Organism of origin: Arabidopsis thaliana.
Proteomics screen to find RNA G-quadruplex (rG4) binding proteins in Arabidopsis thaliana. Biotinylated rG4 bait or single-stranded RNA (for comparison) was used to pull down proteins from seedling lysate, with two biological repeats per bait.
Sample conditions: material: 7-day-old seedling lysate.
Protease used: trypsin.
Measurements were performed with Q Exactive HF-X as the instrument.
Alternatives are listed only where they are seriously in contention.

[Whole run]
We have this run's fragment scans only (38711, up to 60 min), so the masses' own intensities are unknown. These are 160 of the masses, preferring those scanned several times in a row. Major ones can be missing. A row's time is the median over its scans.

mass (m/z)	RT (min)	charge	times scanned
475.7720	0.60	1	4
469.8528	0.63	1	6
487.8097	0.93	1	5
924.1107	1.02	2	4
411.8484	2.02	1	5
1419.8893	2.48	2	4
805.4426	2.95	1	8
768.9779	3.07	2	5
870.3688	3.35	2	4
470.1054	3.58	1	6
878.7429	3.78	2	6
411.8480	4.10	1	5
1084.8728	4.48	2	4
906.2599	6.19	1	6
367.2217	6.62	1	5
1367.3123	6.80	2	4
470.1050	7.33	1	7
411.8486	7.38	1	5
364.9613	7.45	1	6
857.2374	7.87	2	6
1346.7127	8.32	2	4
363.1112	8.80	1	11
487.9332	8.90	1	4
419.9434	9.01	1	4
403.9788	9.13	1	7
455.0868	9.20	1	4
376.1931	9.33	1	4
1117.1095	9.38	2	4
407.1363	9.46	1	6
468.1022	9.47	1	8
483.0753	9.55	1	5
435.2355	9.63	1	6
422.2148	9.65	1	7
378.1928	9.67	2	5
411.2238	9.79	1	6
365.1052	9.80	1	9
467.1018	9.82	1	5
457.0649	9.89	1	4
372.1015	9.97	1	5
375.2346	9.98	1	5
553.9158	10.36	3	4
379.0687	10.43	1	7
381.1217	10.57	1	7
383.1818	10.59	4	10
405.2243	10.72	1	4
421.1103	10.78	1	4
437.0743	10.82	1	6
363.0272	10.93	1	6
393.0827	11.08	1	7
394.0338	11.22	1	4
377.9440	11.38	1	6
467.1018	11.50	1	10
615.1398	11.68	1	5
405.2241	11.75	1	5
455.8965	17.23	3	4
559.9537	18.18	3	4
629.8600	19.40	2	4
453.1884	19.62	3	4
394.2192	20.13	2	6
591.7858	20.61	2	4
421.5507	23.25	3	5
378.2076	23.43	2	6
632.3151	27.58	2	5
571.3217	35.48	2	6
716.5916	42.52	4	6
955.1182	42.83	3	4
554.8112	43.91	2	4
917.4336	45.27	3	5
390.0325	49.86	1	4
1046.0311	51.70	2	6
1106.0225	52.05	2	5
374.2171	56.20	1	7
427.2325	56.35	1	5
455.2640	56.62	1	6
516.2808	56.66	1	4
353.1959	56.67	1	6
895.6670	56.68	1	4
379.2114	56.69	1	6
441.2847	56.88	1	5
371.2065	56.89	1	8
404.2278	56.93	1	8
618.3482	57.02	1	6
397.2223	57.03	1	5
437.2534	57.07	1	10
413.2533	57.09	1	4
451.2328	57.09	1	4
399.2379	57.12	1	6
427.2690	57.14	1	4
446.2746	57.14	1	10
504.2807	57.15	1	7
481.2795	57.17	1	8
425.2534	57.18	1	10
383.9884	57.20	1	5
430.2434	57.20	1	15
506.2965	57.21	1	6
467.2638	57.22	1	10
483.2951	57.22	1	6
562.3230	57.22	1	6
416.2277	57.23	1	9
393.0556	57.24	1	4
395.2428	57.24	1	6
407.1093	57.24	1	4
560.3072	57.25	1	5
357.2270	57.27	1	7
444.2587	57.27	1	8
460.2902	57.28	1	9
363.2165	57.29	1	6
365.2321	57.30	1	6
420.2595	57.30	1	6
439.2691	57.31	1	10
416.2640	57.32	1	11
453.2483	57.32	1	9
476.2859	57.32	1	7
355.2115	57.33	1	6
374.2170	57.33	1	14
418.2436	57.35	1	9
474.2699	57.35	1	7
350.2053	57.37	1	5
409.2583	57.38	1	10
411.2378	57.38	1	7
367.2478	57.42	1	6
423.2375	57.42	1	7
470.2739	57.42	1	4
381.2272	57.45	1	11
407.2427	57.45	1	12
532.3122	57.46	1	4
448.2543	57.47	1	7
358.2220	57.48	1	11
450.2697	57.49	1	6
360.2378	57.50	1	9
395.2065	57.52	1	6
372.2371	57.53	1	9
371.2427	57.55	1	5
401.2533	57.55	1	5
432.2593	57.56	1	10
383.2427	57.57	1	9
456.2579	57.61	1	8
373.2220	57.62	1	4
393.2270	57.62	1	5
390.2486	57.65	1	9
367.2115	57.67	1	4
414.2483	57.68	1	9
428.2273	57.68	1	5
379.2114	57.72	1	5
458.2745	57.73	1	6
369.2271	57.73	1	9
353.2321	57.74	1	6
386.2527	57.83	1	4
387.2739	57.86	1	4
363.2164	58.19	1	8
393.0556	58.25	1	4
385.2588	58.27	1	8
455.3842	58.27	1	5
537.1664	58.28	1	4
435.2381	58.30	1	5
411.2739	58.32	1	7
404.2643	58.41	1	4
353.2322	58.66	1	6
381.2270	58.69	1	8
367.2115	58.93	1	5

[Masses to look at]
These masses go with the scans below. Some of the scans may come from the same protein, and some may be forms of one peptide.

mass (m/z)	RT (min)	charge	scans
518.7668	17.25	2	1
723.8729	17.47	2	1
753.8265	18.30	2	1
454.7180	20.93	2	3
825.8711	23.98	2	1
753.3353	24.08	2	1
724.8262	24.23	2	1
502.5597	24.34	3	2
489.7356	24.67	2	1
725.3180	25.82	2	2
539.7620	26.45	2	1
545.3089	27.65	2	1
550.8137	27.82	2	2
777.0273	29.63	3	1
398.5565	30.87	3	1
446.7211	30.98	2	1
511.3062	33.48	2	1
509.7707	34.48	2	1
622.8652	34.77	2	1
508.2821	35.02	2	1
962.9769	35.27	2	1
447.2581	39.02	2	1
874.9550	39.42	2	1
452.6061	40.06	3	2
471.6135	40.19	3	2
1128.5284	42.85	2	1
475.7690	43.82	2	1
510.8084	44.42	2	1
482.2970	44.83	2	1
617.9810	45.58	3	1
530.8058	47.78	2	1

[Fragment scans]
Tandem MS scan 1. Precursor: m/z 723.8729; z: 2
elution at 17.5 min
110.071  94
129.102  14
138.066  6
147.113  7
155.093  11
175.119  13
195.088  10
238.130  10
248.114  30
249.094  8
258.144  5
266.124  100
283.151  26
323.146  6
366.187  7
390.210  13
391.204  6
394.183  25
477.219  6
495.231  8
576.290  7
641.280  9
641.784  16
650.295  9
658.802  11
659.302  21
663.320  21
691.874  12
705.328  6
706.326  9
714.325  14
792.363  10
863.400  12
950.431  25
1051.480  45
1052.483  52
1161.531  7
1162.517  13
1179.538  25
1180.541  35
Putative peptide: (cam)-RVEELQM(ox)NVQK
Certainty: unlikely
Runners-up: RVE(cam)ELQM(ox)NVQK (unlikely); RVEE(cam)LQM(ox)NVQK (unlikely)
The doubt is over which residue is modified.
From: Small ribosomal subunit protein uS3c (rps3, P56798), if the peptide is right
Fragments explained for the leading candidate:
147.113 → y1
129.102 → y1-H2O
258.144 → y2-NH3
691.874 → precursor-CH4SO^2

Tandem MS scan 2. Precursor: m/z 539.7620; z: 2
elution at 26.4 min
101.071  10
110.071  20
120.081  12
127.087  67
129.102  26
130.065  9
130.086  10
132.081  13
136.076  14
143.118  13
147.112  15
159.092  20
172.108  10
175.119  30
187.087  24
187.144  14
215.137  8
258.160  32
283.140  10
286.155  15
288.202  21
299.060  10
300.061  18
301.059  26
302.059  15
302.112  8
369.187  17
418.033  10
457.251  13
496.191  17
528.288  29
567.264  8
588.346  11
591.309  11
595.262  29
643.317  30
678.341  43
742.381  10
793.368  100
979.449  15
Putative peptide: unknown

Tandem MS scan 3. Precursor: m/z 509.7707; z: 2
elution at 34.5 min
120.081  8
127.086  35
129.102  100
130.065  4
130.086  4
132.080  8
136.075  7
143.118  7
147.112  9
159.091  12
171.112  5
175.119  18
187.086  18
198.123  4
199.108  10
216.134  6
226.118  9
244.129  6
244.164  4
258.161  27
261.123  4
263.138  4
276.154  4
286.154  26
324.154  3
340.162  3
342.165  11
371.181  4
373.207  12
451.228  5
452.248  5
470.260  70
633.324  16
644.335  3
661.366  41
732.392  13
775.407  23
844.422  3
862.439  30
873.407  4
Putative peptide: (cam)-VSNPLFER
Certainty: probable
From: Large ribosomal subunit protein eL8z (RPL7AA, P49692)
Peaks accounted for:
175.119 → y1
451.228 → y3
661.366 → y5
775.407 → y6
862.439 → y7
244.129 → b2
844.422 → b7
286.154 → y2-H2O
644.335 → y5-NH3
226.118 → b2-H2O
340.162 → b3-H2O
129.102 → a1
216.134 → a2
120.081 → F immonium

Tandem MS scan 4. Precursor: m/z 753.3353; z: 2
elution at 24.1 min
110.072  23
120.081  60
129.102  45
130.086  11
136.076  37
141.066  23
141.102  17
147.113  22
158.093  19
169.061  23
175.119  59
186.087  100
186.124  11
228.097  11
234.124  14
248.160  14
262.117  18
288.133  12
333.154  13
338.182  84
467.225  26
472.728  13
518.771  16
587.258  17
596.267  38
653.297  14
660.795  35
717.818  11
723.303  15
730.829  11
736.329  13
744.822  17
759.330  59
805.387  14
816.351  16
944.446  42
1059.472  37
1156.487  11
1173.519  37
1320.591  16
Putative peptide: ANFNDK(cam)YEEYR
Certainty: likely
Runners-up: ANFNDKYE(cam)EYR (unlikely)
The doubt is over which residue is modified.
From: Large ribosomal subunit protein eL8z (RPL7AA, P49692) (or a close relative), if the peptide is right
Fragments explained for the leading candidate:
175.119 → y1
338.182 → y2
467.225 → y3
596.267 → y4
759.330 → y5
944.446 → y6
472.728 → y6^2
1059.472 → y7
1173.519 → y8
587.258 → y8^2
1320.591 → y9
660.795 → y9^2
717.818 → y10^2
186.087 → b2
333.154 → b3
1156.487 → y8-NH3
169.061 → b2-NH3
158.093 → a2
744.822 → precursor-NH3^2
234.124 → internal NF-CO
262.117 → internal NF
120.081 → F immonium
136.076 → Y immonium

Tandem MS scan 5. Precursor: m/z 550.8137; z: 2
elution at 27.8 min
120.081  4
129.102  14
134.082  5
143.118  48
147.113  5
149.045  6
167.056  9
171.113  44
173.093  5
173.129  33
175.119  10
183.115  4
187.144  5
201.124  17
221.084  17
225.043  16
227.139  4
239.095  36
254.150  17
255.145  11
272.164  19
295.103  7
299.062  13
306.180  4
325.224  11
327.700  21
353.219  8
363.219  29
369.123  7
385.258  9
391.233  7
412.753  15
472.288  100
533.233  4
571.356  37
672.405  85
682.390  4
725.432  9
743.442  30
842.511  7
Putative peptide: unknown

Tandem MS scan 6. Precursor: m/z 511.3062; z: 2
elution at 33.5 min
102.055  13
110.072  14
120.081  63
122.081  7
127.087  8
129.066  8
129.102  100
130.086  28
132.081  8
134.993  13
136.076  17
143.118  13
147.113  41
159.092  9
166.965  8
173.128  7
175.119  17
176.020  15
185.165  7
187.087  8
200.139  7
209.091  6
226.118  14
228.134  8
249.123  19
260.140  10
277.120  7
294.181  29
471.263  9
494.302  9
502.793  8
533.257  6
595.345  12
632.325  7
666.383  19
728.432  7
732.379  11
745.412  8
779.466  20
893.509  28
Putative peptide: KNLATSLFK
Certainty: confident
From: Large ribosomal subunit protein eL8z (RPL7AA, P49692) (or a close relative)
Peaks accounted for:
147.113 → y1
294.181 → y2
494.302 → y4
595.345 → y5
666.383 → y6
779.466 → y7
893.509 → y8
728.432 → b7
129.102 → y1-H2O
130.086 → y1-NH3
226.118 → b2-NH3
502.793 → precursor-NH3^2
200.139 → internal NL-CO
228.134 → internal NL
120.081 → F immonium

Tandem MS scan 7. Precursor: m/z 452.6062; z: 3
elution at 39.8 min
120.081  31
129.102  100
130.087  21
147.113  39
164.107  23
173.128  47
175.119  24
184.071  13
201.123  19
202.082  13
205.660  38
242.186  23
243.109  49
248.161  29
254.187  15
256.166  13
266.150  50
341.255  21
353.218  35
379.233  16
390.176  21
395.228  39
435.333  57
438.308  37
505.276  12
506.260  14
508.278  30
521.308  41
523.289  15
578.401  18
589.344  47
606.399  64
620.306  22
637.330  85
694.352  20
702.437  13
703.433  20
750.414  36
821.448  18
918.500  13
Putative peptide: LKVPPALNQFTK
Certainty: confident
From: Large ribosomal subunit protein eL8z (RPL7AA, P49692) (or a close relative)
Peaks accounted for:
147.113 → y1
248.161 → y2
395.228 → y3
523.289 → y4
637.330 → y5
750.414 → y6
821.448 → y7
918.500 → y8
508.278 → y9^2
242.186 → b2
341.255 → b3
438.308 → b4
606.399 → b6
129.102 → y1-H2O
130.087 → y1-NH3
505.276 → y4-H2O
506.260 → y4-NH3
620.306 → y5-NH3
578.401 → a6
243.109 → internal NQ
266.150 → internal PPA
379.233 → internal PPAL
390.176 → internal NQF
120.081 → F immonium

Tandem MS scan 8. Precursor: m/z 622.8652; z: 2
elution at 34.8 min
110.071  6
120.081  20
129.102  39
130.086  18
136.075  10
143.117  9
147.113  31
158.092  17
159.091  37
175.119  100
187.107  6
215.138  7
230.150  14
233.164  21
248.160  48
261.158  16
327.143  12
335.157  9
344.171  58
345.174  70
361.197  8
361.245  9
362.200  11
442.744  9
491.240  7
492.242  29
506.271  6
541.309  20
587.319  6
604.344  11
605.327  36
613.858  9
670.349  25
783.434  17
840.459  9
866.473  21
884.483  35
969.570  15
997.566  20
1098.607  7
Putative peptide: (cam)-RVLDELTLTK
Certainty: possible
Runners-up: RVLD(cam)ELTLTK (unlikely)
The doubt is over which residue is modified.
Fragments explained for the leading candidate:
147.113 → y1
248.160 → y2
361.245 → y3
541.309 → b4
670.349 → b5
783.434 → b6
884.483 → b7
442.744 → b7^2
997.566 → b8
1098.607 → b9
129.102 → y1-H2O
130.086 → y1-NH3
230.150 → y2-H2O
866.473 → b7-H2O
969.570 → a8
613.858 → precursor-H2O^2

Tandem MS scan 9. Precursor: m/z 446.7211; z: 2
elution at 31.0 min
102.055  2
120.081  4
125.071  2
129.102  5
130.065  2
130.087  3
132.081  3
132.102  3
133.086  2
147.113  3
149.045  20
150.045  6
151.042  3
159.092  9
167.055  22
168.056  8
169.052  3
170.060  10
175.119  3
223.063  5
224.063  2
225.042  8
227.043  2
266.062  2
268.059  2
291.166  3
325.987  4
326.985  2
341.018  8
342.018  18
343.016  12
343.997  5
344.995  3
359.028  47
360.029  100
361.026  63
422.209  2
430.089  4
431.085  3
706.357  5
Putative peptide: WGGGIMGSK
Certainty: probable
From: Large ribosomal subunit protein eL8z (RPL7AA, P49692) (or a close relative)
Peaks accounted for:
147.113 → y1
291.166 → y3
422.209 → y4
706.357 → y8
129.102 → y1-H2O
130.087 → y1-NH3
159.092 → W immonium

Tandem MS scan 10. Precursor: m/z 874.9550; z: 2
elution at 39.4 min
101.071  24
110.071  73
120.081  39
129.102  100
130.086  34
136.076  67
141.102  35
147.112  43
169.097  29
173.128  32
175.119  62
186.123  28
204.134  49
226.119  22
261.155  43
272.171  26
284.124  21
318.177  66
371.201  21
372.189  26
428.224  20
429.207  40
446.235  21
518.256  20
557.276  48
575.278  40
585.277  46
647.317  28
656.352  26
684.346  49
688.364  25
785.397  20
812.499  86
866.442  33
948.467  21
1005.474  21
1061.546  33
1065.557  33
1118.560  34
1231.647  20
Putative peptide: YGLNHVTYLIEQNK(cam)
Certainty: unlikely
Runners-up: YGLNHVTYLIE(cam)QNK (unlikely)
The doubt is over which residue is modified.
From: Large ribosomal subunit protein eL8z (RPL7AA, P49692) (or a close relative), if the peptide is right
Fragments explained for the leading candidate:
204.134 → y1
318.177 → y2
446.235 → y3
575.278 → y4
688.364 → y5
1065.557 → y8
585.277 → b5
684.346 → b6
785.397 → b7
948.467 → b8
1061.546 → b9
186.123 → y1-H2O
428.224 → y3-H2O
429.207 → y3-NH3
656.352 → a6
866.442 → precursor-NH3^2
101.071 → Q immonium
110.071 → H immonium
136.076 → Y immonium

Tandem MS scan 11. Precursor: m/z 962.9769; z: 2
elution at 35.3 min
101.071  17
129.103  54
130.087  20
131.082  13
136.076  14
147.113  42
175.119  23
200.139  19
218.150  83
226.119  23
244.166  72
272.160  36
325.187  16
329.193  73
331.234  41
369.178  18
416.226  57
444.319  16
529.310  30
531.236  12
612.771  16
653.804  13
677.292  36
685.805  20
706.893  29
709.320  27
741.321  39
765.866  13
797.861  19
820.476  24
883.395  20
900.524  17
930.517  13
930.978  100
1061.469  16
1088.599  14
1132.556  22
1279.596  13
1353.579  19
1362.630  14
Putative peptide: (cam)-TLNDM(ox)RQEYEQLIAK
Certainty: unlikely
Peaks accounted for:
147.113 → y1
218.150 → y2
331.234 → y3
444.319 → y4
272.160 → b2
1061.469 → b8
531.236 → b8^2
612.771 → b9^2
1353.579 → b10
677.292 → b10^2
741.321 → b11^2
797.861 → b12^2
129.103 → y1-H2O
130.087 → y1-NH3
200.139 → y2-H2O
369.178 → b3-NH3
131.082 → a1
244.166 → a2
930.978 → precursor-CH4SO^2
101.071 → Q immonium
136.076 → Y immonium

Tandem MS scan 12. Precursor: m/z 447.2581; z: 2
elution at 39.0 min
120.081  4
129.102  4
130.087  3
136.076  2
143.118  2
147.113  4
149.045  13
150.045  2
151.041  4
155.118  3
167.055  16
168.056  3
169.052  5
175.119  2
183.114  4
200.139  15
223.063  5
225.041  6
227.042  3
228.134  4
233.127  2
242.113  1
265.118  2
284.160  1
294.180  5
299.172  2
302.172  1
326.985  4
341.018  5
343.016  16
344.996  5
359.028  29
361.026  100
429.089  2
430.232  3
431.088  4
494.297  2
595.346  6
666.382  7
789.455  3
Compared with scan 6, the neutral mass is about 128.10 Da lighter. Shared peaks include that scan's y1, y2, y4, y5 and y6.
Putative peptide: NLATSLFK
Certainty: confident
From: Large ribosomal subunit protein eL8z (RPL7AA, P49692) (or a close relative)
Peaks accounted for:
147.113 → y1
294.180 → y2
494.297 → y4
595.346 → y5
666.382 → y6
228.134 → b2
299.172 → b3
129.102 → y1-H2O
130.087 → y1-NH3
200.139 → a2
120.081 → F immonium

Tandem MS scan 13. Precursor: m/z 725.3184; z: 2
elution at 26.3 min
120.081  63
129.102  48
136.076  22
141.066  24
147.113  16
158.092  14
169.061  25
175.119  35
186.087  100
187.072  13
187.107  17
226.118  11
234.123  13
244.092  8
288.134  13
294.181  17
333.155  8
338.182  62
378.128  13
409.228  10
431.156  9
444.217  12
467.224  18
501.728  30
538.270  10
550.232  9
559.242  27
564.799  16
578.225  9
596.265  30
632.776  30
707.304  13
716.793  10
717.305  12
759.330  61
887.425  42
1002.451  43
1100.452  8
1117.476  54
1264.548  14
Putative peptide: ANFN(deam)DKYEEYR
Certainty: confident
From: Large ribosomal subunit protein eL8z (RPL7AA, P49692) (or a close relative)
Peaks accounted for:
175.119 → y1
338.182 → y2
467.224 → y3
596.265 → y4
759.330 → y5
887.425 → y6
444.217 → y6^2
1002.451 → y7
501.728 → y7^2
1117.476 → y8
559.242 → y8^2
1264.548 → y9
632.776 → y9^2
186.087 → b2
333.155 → b3
1100.452 → y8-NH3
550.232 → y8-H2O^2
169.061 → b2-NH3
431.156 → b4-NH3
158.092 → a2
378.128 → internal FN(deam)D
120.081 → F immonium
136.076 → Y immonium

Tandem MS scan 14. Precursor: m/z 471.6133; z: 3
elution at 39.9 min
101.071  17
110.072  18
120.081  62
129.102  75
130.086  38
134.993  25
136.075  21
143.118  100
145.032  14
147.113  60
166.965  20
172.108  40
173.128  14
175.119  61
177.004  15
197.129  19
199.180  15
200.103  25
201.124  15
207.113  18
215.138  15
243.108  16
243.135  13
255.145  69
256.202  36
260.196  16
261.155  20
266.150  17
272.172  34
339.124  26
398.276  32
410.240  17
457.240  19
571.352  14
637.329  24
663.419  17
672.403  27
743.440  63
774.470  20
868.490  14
Putative peptide: (cam)-LKVPPALNQFTK
Certainty: unlikely
From: Large ribosomal subunit protein eL8z (RPL7AA, P49692) (or a close relative), if the peptide is right
Peaks accounted for:
147.113 → y1
637.329 → y5
398.276 → b3
663.419 → b6
129.102 → y1-H2O
130.086 → y1-NH3
143.118 → a1
266.150 → internal PPA
101.071 → Q immonium
120.081 → F immonium

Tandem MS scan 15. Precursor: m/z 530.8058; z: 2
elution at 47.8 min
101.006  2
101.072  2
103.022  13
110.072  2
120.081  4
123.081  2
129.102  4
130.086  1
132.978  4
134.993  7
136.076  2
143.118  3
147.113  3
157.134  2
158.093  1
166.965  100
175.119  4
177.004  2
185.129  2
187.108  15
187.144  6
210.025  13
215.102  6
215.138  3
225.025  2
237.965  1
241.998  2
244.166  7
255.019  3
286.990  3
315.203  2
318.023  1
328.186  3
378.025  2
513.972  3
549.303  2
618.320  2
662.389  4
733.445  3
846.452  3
Putative peptide: DVLALSFAPK
Certainty: confident
From: Probable methyltransferase PMT24 (At1g29470, Q6NPR7) (or a close relative)
Peaks accounted for:
147.113 → y1
244.166 → y2
315.203 → y3
549.303 → y5
662.389 → y6
215.102 → b2
328.186 → b3
129.102 → y1-H2O
130.086 → y1-NH3
187.108 → a2
120.081 → F immonium

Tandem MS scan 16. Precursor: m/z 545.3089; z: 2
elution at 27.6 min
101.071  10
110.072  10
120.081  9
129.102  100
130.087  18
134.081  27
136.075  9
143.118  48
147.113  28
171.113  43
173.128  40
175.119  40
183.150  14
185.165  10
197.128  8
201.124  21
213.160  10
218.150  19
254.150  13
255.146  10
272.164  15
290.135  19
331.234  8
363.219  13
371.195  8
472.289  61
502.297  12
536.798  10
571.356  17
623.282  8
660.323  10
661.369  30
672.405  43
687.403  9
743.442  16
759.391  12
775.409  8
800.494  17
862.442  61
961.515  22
Compared with scan 3, the neutral mass is about 71.08 Da heavier. Recurring here: scan 3's y1, y5, y6 and y7.
Putative peptide: KVSNPLFER
Certainty: confident
From: Large ribosomal subunit protein eL8z (RPL7AA, P49692)
Peaks accounted for:
175.119 → y1
661.369 → y5
775.409 → y6
862.442 → y7
961.515 → y8
536.798 → precursor-NH3^2
120.081 → F immonium

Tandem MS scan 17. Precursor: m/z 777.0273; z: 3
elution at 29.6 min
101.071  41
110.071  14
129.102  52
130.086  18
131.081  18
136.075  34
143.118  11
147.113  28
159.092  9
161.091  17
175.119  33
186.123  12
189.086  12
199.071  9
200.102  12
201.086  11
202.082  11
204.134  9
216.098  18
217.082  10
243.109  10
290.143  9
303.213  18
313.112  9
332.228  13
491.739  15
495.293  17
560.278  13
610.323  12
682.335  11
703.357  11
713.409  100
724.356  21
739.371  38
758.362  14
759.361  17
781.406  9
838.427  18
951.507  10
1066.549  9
Putative peptide: TSQNSELNNM(ox)QDLVEDYK(cam)K
Certainty: likely
Peaks accounted for:
147.113 → y1
332.228 → y2
495.293 → y3
610.323 → y4
739.371 → y5
838.427 → y6
951.507 → y7
1066.549 → y8
189.086 → b2
129.102 → y1-H2O
130.086 → y1-NH3
161.091 → a2
101.071 → Q immonium
136.075 → Y immonium

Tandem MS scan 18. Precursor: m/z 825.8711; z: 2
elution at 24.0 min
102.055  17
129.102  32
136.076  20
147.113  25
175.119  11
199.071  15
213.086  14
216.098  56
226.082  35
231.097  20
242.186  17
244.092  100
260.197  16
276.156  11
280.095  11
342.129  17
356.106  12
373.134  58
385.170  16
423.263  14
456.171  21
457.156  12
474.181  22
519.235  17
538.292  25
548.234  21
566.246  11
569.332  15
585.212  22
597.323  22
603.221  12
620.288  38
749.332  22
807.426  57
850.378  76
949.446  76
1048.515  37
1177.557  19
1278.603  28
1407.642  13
Putative peptide: NEETEVVTETNEEK
Certainty: confident
From: Probable methyltransferase PMT24 (At1g29470, Q6NPR7)
Peaks accounted for:
147.113 → y1
276.156 → y2
519.235 → y4
620.288 → y5
749.332 → y6
850.378 → y7
949.446 → y8
1048.515 → y9
1177.557 → y10
1278.603 → y11
1407.642 → y12
244.092 → b2
373.134 → b3
474.181 → b4
603.221 → b5
129.102 → y1-H2O
226.082 → b2-H2O
356.106 → b3-NH3
456.171 → b4-H2O
457.156 → b4-NH3
585.212 → b5-H2O
216.098 → a2
213.086 → internal ET-H2O
231.097 → internal ET
102.055 → E immonium

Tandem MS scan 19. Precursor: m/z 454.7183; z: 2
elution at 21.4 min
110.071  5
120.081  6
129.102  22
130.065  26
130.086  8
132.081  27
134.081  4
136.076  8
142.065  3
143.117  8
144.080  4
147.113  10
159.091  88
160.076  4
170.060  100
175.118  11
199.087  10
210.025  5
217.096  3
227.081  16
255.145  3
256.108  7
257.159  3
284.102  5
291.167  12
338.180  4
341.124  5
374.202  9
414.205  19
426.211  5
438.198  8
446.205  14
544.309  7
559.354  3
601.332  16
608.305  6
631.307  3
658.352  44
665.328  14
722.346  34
Compared with scan 9, this peptide measures about 15.99 Da heavier. Recurring here: scan 9's y1 and y3. Shifted by that mass: that scan's y4 to 438.198, y8 to 722.346.
Putative peptide: WGGGIM(ox)GSK
Certainty: confident
From: Large ribosomal subunit protein eL8z (RPL7AA, P49692) (or a close relative)
Peaks accounted for:
147.113 → y1
291.167 → y3
438.198 → y4
608.305 → y6
665.328 → y7
722.346 → y8
129.102 → y1-H2O
130.086 → y1-NH3
374.202 → y4-CH4SO
544.309 → y6-CH4SO
601.332 → y7-CH4SO
658.352 → y8-CH4SO
446.205 → precursor-NH3^2
159.091 → W immonium

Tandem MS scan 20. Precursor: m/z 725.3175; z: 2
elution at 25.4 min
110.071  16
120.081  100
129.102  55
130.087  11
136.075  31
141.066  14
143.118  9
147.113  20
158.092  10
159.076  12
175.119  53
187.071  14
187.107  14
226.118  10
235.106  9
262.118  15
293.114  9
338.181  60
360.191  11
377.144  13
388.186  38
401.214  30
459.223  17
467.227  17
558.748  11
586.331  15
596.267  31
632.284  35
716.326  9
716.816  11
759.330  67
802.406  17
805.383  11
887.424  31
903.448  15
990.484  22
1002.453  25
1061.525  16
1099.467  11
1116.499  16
Same precursor as scan 13. A modification may sit on another residue here, which would move the fragments between the two sites. The peaks in common include scan 13's y1, y2, y3, y4, y5, y6 and y7.
Putative peptide: AN(deam)FNDKYEEYR
Certainty: confident
From: Large ribosomal subunit protein eL8z (RPL7AA, P49692) (or a close relative)
Peaks accounted for:
175.119 → y1
338.181 → y2
467.227 → y3
596.267 → y4
759.330 → y5
887.424 → y6
1002.453 → y7
1116.499 → y8
558.748 → y8^2
632.284 → y9^2
187.071 → b2
158.092 → y1-NH3
1099.467 → y8-NH3
159.076 → a2
262.118 → internal FN
293.114 → internal YE
377.144 → internal N(deam)FN
120.081 → F immonium
136.075 → Y immonium

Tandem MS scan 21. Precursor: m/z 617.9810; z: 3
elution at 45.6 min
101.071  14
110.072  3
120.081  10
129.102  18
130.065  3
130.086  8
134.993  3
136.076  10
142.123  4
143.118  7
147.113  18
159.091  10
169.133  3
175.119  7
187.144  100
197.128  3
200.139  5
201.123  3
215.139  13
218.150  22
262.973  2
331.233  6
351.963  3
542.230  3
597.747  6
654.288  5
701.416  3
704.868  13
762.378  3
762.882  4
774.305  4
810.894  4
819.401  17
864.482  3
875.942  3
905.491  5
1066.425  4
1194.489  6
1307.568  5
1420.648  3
Putative peptide: TLNDMRQEYEQLIAK
Certainty: confident
Peaks accounted for:
147.113 → y1
218.150 → y2
331.233 → y3
701.416 → y6
864.482 → y7
704.868 → y11^2
762.378 → y12^2
819.401 → y13^2
875.942 → y14^2
215.139 → b2
129.102 → y1-H2O
130.086 → y1-NH3
200.139 → y2-H2O
201.123 → y2-NH3
810.894 → y13-NH3^2
197.128 → b2-H2O
187.144 → a2
101.071 → Q immonium
136.076 → Y immonium
762.882 → y12^2+i

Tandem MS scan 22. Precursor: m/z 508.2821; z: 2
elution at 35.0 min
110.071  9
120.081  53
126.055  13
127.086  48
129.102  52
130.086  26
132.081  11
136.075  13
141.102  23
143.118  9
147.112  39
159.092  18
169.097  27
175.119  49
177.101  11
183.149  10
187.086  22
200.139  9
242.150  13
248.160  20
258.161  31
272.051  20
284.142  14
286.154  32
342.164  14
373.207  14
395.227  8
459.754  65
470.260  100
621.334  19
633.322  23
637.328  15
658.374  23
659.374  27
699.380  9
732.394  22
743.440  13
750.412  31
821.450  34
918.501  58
Relative to scan 7, this peptide measures about 340.25 Da lighter. Recurring here: scan 7's y1, y2, y3, y5, y6, y7 and y8.
Putative peptide: PPALNQFTK
Certainty: confident
From: Large ribosomal subunit protein eL8z (RPL7AA, P49692) (or a close relative)
Peaks accounted for:
147.112 → y1
248.160 → y2
395.227 → y3
637.328 → y5
750.412 → y6
821.450 → y7
918.501 → y8
459.754 → y8^2
621.334 → b6
129.102 → y1-H2O
130.086 → y1-NH3
177.101 → b2-H2O
120.081 → F immonium

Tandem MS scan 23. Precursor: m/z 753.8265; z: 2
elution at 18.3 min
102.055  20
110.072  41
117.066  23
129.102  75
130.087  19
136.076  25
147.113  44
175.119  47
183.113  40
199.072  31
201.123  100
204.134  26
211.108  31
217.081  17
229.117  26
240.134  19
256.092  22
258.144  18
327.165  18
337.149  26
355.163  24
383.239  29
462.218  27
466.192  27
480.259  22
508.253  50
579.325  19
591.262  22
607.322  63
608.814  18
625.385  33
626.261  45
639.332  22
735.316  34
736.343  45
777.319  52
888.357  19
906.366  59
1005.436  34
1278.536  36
Putative peptide: EVGSEVEGEEGEEK
Certainty: confident
From: GTP-binding protein OBGC, chloroplastic (OBGL, Q8L7L0)
Peaks accounted for:
147.113 → y1
462.218 → y4
591.262 → y5
777.319 → y7
906.366 → y8
1005.436 → y9
1278.536 → y12
229.117 → b2
129.102 → y1-H2O
130.087 → y1-NH3
888.357 → y8-H2O
211.108 → b2-H2O
355.163 → b4-H2O
102.055 → a1
201.123 → a2
258.144 → a3

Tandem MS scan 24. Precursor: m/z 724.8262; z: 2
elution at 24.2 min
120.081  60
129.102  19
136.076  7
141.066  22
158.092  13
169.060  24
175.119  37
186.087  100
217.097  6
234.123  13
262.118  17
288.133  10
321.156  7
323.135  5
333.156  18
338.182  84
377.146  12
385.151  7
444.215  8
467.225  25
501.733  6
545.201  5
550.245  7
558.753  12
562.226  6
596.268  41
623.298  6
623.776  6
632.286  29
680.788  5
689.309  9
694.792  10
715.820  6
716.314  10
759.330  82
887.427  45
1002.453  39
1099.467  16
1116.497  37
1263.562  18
Relative to scan 20, the neutral mass is about 0.98 Da lighter. Shared peaks include that scan's y3, y4, y5, y6, y7, y8, y8^2 and y9^2. Moved by the same mass: that scan's b2 to 186.087.
Putative peptide: ANFNDKYEEYR
Certainty: confident
From: Large ribosomal subunit protein eL8z (RPL7AA, P49692) (or a close relative)
Peaks accounted for:
175.119 → y1
338.182 → y2
467.225 → y3
596.268 → y4
759.330 → y5
887.427 → y6
444.215 → y6^2
1002.453 → y7
501.733 → y7^2
1116.497 → y8
558.753 → y8^2
1263.562 → y9
632.286 → y9^2
689.309 → y10^2
186.087 → b2
333.156 → b3
562.226 → b5
321.156 → y2-NH3
1099.467 → y8-NH3
623.776 → y9-NH3^2
680.788 → y10-NH3^2
169.060 → b2-NH3
545.201 → b5-NH3
158.092 → a2
715.820 → precursor-H2O^2
716.314 → precursor-NH3^2
234.123 → internal NF-CO
262.118 → internal NF
377.146 → internal FND
120.081 → F immonium
136.076 → Y immonium

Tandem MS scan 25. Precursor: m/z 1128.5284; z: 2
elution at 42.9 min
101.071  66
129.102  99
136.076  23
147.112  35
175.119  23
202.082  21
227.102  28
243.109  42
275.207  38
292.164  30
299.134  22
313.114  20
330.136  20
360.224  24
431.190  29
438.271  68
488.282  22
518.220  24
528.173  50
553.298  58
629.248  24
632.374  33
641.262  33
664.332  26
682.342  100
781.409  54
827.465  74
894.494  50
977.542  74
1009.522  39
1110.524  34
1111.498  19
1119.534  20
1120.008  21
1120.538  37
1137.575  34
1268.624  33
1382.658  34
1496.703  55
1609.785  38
Putative peptide: TSQNSELNNMQDLVEDYKK
Certainty: confident
Peaks accounted for:
147.112 → y1
275.207 → y2
438.271 → y3
553.298 → y4
682.342 → y5
781.409 → y6
894.494 → y7
1009.522 → y8
1137.575 → y9
1268.624 → y10
1382.658 → y11
1496.703 → y12
1609.785 → y13
431.190 → b4
518.220 → b5
129.102 → y1-H2O
664.332 → y5-H2O
299.134 → b3-H2O
629.248 → b6-H2O
1120.008 → precursor-NH3^2
202.082 → internal NS
243.109 → internal QN
292.164 → internal YK
101.071 → Q immonium
136.076 → Y immonium

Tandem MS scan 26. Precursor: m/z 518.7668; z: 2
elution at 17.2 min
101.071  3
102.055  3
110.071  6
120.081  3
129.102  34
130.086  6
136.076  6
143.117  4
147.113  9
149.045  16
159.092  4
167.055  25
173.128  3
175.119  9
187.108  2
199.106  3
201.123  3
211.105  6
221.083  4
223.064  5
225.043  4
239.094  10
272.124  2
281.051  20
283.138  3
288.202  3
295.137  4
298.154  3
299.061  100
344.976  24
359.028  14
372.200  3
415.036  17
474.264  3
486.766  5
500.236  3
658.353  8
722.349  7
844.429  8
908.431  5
Putative peptide: KWGGGIM(ox)GSK
Certainty: probable
From: Large ribosomal subunit protein eL8z (RPL7AA, P49692) (or a close relative)
Peaks accounted for:
147.113 → y1
722.349 → y8
908.431 → y9
372.200 → b3
129.102 → y1-H2O
130.086 → y1-NH3
658.353 → y8-CH4SO
844.429 → y9-CH4SO
298.154 → b2-NH3
486.766 → precursor-CH4SO^2
159.092 → W immonium

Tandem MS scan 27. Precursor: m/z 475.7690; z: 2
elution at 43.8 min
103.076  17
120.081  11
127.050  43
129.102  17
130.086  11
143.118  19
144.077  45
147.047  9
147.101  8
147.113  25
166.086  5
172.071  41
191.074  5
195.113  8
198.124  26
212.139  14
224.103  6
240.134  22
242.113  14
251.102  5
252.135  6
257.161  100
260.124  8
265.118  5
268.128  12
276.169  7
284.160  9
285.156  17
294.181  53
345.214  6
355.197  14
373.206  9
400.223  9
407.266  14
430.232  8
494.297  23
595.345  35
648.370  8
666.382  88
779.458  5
Compared with scan 12, this peptide measures about 57.02 Da heavier. Recurring here: that scan's y1, y2, y4, y5 and y6. Shifted by that mass: that scan's b2 to 285.156.
Putative peptide: (cam)-NLATSLFK
Certainty: probable
From: Large ribosomal subunit protein eL8z (RPL7AA, P49692) (or a close relative)
Peaks accounted for:
147.113 → y1
294.181 → y2
407.266 → y3
494.297 → y4
595.345 → y5
666.382 → y6
172.071 → b1
285.156 → b2
129.102 → y1-H2O
130.086 → y1-NH3
276.169 → y2-H2O
648.370 → y6-H2O
268.128 → b2-NH3
144.077 → a1
257.161 → a2
242.113 → internal ATS-H2O
260.124 → internal ATS
373.206 → internal LATS
120.081 → F immonium

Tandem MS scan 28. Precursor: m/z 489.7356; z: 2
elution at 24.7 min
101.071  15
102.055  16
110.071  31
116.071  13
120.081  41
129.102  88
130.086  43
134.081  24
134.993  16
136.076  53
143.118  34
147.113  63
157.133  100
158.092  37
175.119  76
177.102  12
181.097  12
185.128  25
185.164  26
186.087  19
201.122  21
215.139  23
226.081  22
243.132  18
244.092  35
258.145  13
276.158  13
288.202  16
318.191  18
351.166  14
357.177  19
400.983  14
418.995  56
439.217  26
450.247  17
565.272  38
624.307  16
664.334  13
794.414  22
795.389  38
Putative peptide: ENAVDQFR
Certainty: confident
From: DEAD-box ATP-dependent RNA helicase 57 (RH57, Q84TG1)
Peaks accounted for:
175.119 → y1
450.247 → y3
565.272 → y4
664.334 → y5
244.092 → b2
158.092 → y1-NH3
226.081 → b2-H2O
102.055 → a1
101.071 → Q immonium
120.081 → F immonium

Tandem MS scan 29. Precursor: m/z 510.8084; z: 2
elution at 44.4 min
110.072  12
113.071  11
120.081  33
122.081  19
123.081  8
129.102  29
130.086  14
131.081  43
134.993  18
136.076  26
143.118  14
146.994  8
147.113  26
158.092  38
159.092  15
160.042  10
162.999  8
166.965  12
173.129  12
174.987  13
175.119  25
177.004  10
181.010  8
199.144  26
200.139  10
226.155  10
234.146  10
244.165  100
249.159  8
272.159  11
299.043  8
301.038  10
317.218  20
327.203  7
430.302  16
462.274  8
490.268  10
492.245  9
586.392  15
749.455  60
Putative peptide: (cam)-TIYGVLGIK
Certainty: likely
From: Small ribosomal subunit protein uS3c (rps3, P56798), if the peptide is right
Peaks accounted for:
147.113 → y1
317.218 → y3
430.302 → y4
586.392 → y6
749.455 → y7
272.159 → b2
492.245 → b4
129.102 → y1-H2O
130.086 → y1-NH3
131.081 → a1
244.165 → a2
327.203 → internal GVLG
136.076 → Y immonium

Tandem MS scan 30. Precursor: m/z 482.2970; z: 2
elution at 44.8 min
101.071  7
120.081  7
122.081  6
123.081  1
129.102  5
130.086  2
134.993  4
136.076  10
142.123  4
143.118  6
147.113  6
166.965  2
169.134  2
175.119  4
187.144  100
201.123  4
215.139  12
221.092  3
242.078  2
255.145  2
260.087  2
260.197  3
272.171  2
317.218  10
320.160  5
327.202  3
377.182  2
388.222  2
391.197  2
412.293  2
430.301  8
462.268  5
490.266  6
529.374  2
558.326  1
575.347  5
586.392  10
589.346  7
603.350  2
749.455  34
Putative peptide: TIYGVLGIK
Certainty: confident
From: Small ribosomal subunit protein uS3c (rps3, P56798)
Peaks accounted for:
147.113 → y1
260.197 → y2
317.218 → y3
430.301 → y4
529.374 → y5
586.392 → y6
749.455 → y7
215.139 → b2
129.102 → y1-H2O
130.086 → y1-NH3
412.293 → y4-H2O
187.144 → a2
221.092 → internal YG
320.160 → internal YGV
327.202 → internal GVLG
136.076 → Y immonium

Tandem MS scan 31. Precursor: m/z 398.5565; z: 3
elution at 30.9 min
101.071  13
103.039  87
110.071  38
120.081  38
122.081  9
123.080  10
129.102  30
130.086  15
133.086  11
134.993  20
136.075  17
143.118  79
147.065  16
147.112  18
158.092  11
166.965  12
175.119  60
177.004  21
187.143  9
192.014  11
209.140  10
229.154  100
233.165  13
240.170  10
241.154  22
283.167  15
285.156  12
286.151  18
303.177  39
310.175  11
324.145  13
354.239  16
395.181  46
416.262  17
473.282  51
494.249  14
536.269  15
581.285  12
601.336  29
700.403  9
Putative peptide: AWHVVGAGLQR
Certainty: confident
From: GTP-binding protein OBGC, chloroplastic (OBGL, Q8L7L0)
Peaks accounted for:
175.119 → y1
303.177 → y2
416.262 → y3
473.282 → y4
601.336 → y6
700.403 → y7
395.181 → b3
494.249 → b4
158.092 → y1-NH3
286.151 → y2-NH3
285.156 → internal VGAG
101.071 → Q immonium
110.071 → H immonium

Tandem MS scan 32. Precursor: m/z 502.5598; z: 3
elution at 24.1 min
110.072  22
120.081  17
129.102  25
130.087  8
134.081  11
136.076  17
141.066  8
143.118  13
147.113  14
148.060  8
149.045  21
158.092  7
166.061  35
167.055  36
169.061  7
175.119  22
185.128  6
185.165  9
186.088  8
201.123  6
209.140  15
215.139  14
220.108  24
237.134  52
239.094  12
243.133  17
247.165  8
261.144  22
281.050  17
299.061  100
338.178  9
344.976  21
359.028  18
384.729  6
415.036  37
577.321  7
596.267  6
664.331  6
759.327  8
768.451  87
Putative peptide: ANFNDK(cam)YEEYR
Certainty: unlikely
Runners-up: ANFND(cam)KYEEYR (unlikely)
The doubt is over which residue is modified.
From: Large ribosomal subunit protein eL8z (RPL7AA, P49692) (or a close relative), if the peptide is right
Fragments explained for the leading candidate:
175.119 → y1
338.178 → y2
596.267 → y4
759.327 → y5
186.088 → b2
169.061 → b2-NH3
158.092 → a2
120.081 → F immonium
136.076 → Y immonium

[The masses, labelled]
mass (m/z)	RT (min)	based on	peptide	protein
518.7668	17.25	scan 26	KWGGGIM(ox)GSK	RPL7AA (or a close relative)
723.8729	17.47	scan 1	(cam)-RVEELQM(ox)NVQK (only a guess)	rps3, if the peptide is right
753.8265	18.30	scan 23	EVGSEVEGEEGEEK	OBGL
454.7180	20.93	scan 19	WGGGIM(ox)GSK	RPL7AA (or a close relative)
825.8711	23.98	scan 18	NEETEVVTETNEEK	At1g29470
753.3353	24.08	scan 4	ANFNDK(cam)YEEYR (uncertain)	RPL7AA (or a close relative), if the peptide is right
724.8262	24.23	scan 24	ANFNDKYEEYR	RPL7AA (or a close relative)
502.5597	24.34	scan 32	ANFNDK(cam)YEEYR (only a guess)	RPL7AA (or a close relative), if the peptide is right
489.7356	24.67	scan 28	ENAVDQFR	RH57
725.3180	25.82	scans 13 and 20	ANFN(deam)DKYEEYR	RPL7AA (or a close relative)
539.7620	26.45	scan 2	unassigned	-
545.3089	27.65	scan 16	KVSNPLFER	RPL7AA
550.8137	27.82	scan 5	unassigned	-
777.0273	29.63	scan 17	TSQNSELNNM(ox)QDLVEDYK(cam)K (uncertain)	-
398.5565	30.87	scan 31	AWHVVGAGLQR	OBGL
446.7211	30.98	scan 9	WGGGIMGSK	RPL7AA (or a close relative)
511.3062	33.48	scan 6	KNLATSLFK	RPL7AA (or a close relative)
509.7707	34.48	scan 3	(cam)-VSNPLFER	RPL7AA
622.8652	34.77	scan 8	(cam)-RVLDELTLTK (only a guess)	-
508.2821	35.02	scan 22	PPALNQFTK	RPL7AA (or a close relative)
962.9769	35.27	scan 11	(cam)-TLNDM(ox)RQEYEQLIAK (only a guess)	-
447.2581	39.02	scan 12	NLATSLFK	RPL7AA (or a close relative)
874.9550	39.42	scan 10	YGLNHVTYLIEQNK(cam) (only a guess)	RPL7AA (or a close relative), if the peptide is right
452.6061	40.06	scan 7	LKVPPALNQFTK	RPL7AA (or a close relative)
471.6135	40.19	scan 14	(cam)-LKVPPALNQFTK (only a guess)	RPL7AA (or a close relative), if the peptide is right
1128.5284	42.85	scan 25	TSQNSELNNMQDLVEDYKK	-
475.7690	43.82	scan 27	(cam)-NLATSLFK	RPL7AA (or a close relative)
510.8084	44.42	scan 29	(cam)-TIYGVLGIK (uncertain)	rps3, if the peptide is right
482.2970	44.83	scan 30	TIYGVLGIK	rps3
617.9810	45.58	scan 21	TLNDMRQEYEQLIAK	-
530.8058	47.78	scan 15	DVLALSFAPK	At1g29470 (or a close relative)

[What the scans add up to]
- Scans 3, 6, 7, 9, 12, 13, 16, 19, 20, 22, 24, 26 and 27: 9 peptides of Large ribosomal subunit protein eL8z (RPL7AA, P49692). These scans cover residues 18-26, 66-77, 81-89, 215-225 and 227-236 of its 257 residues. 7 of the peptides could also come from a close relative. Scans 4, 10, 14 and 32 may belong here too.
- Scans 15 and 18: 2 peptides of Probable methyltransferase PMT24 (At1g29470, Q6NPR7). These scans cover residues 83-96 and 386-395 of its 770 residues. 1 of the peptides could also come from a close relative.
- Scans 23 and 31: 2 peptides of GTP-binding protein OBGC, chloroplastic (OBGL, Q8L7L0). These scans cover residues 308-321 and 595-605 of its 681 residues.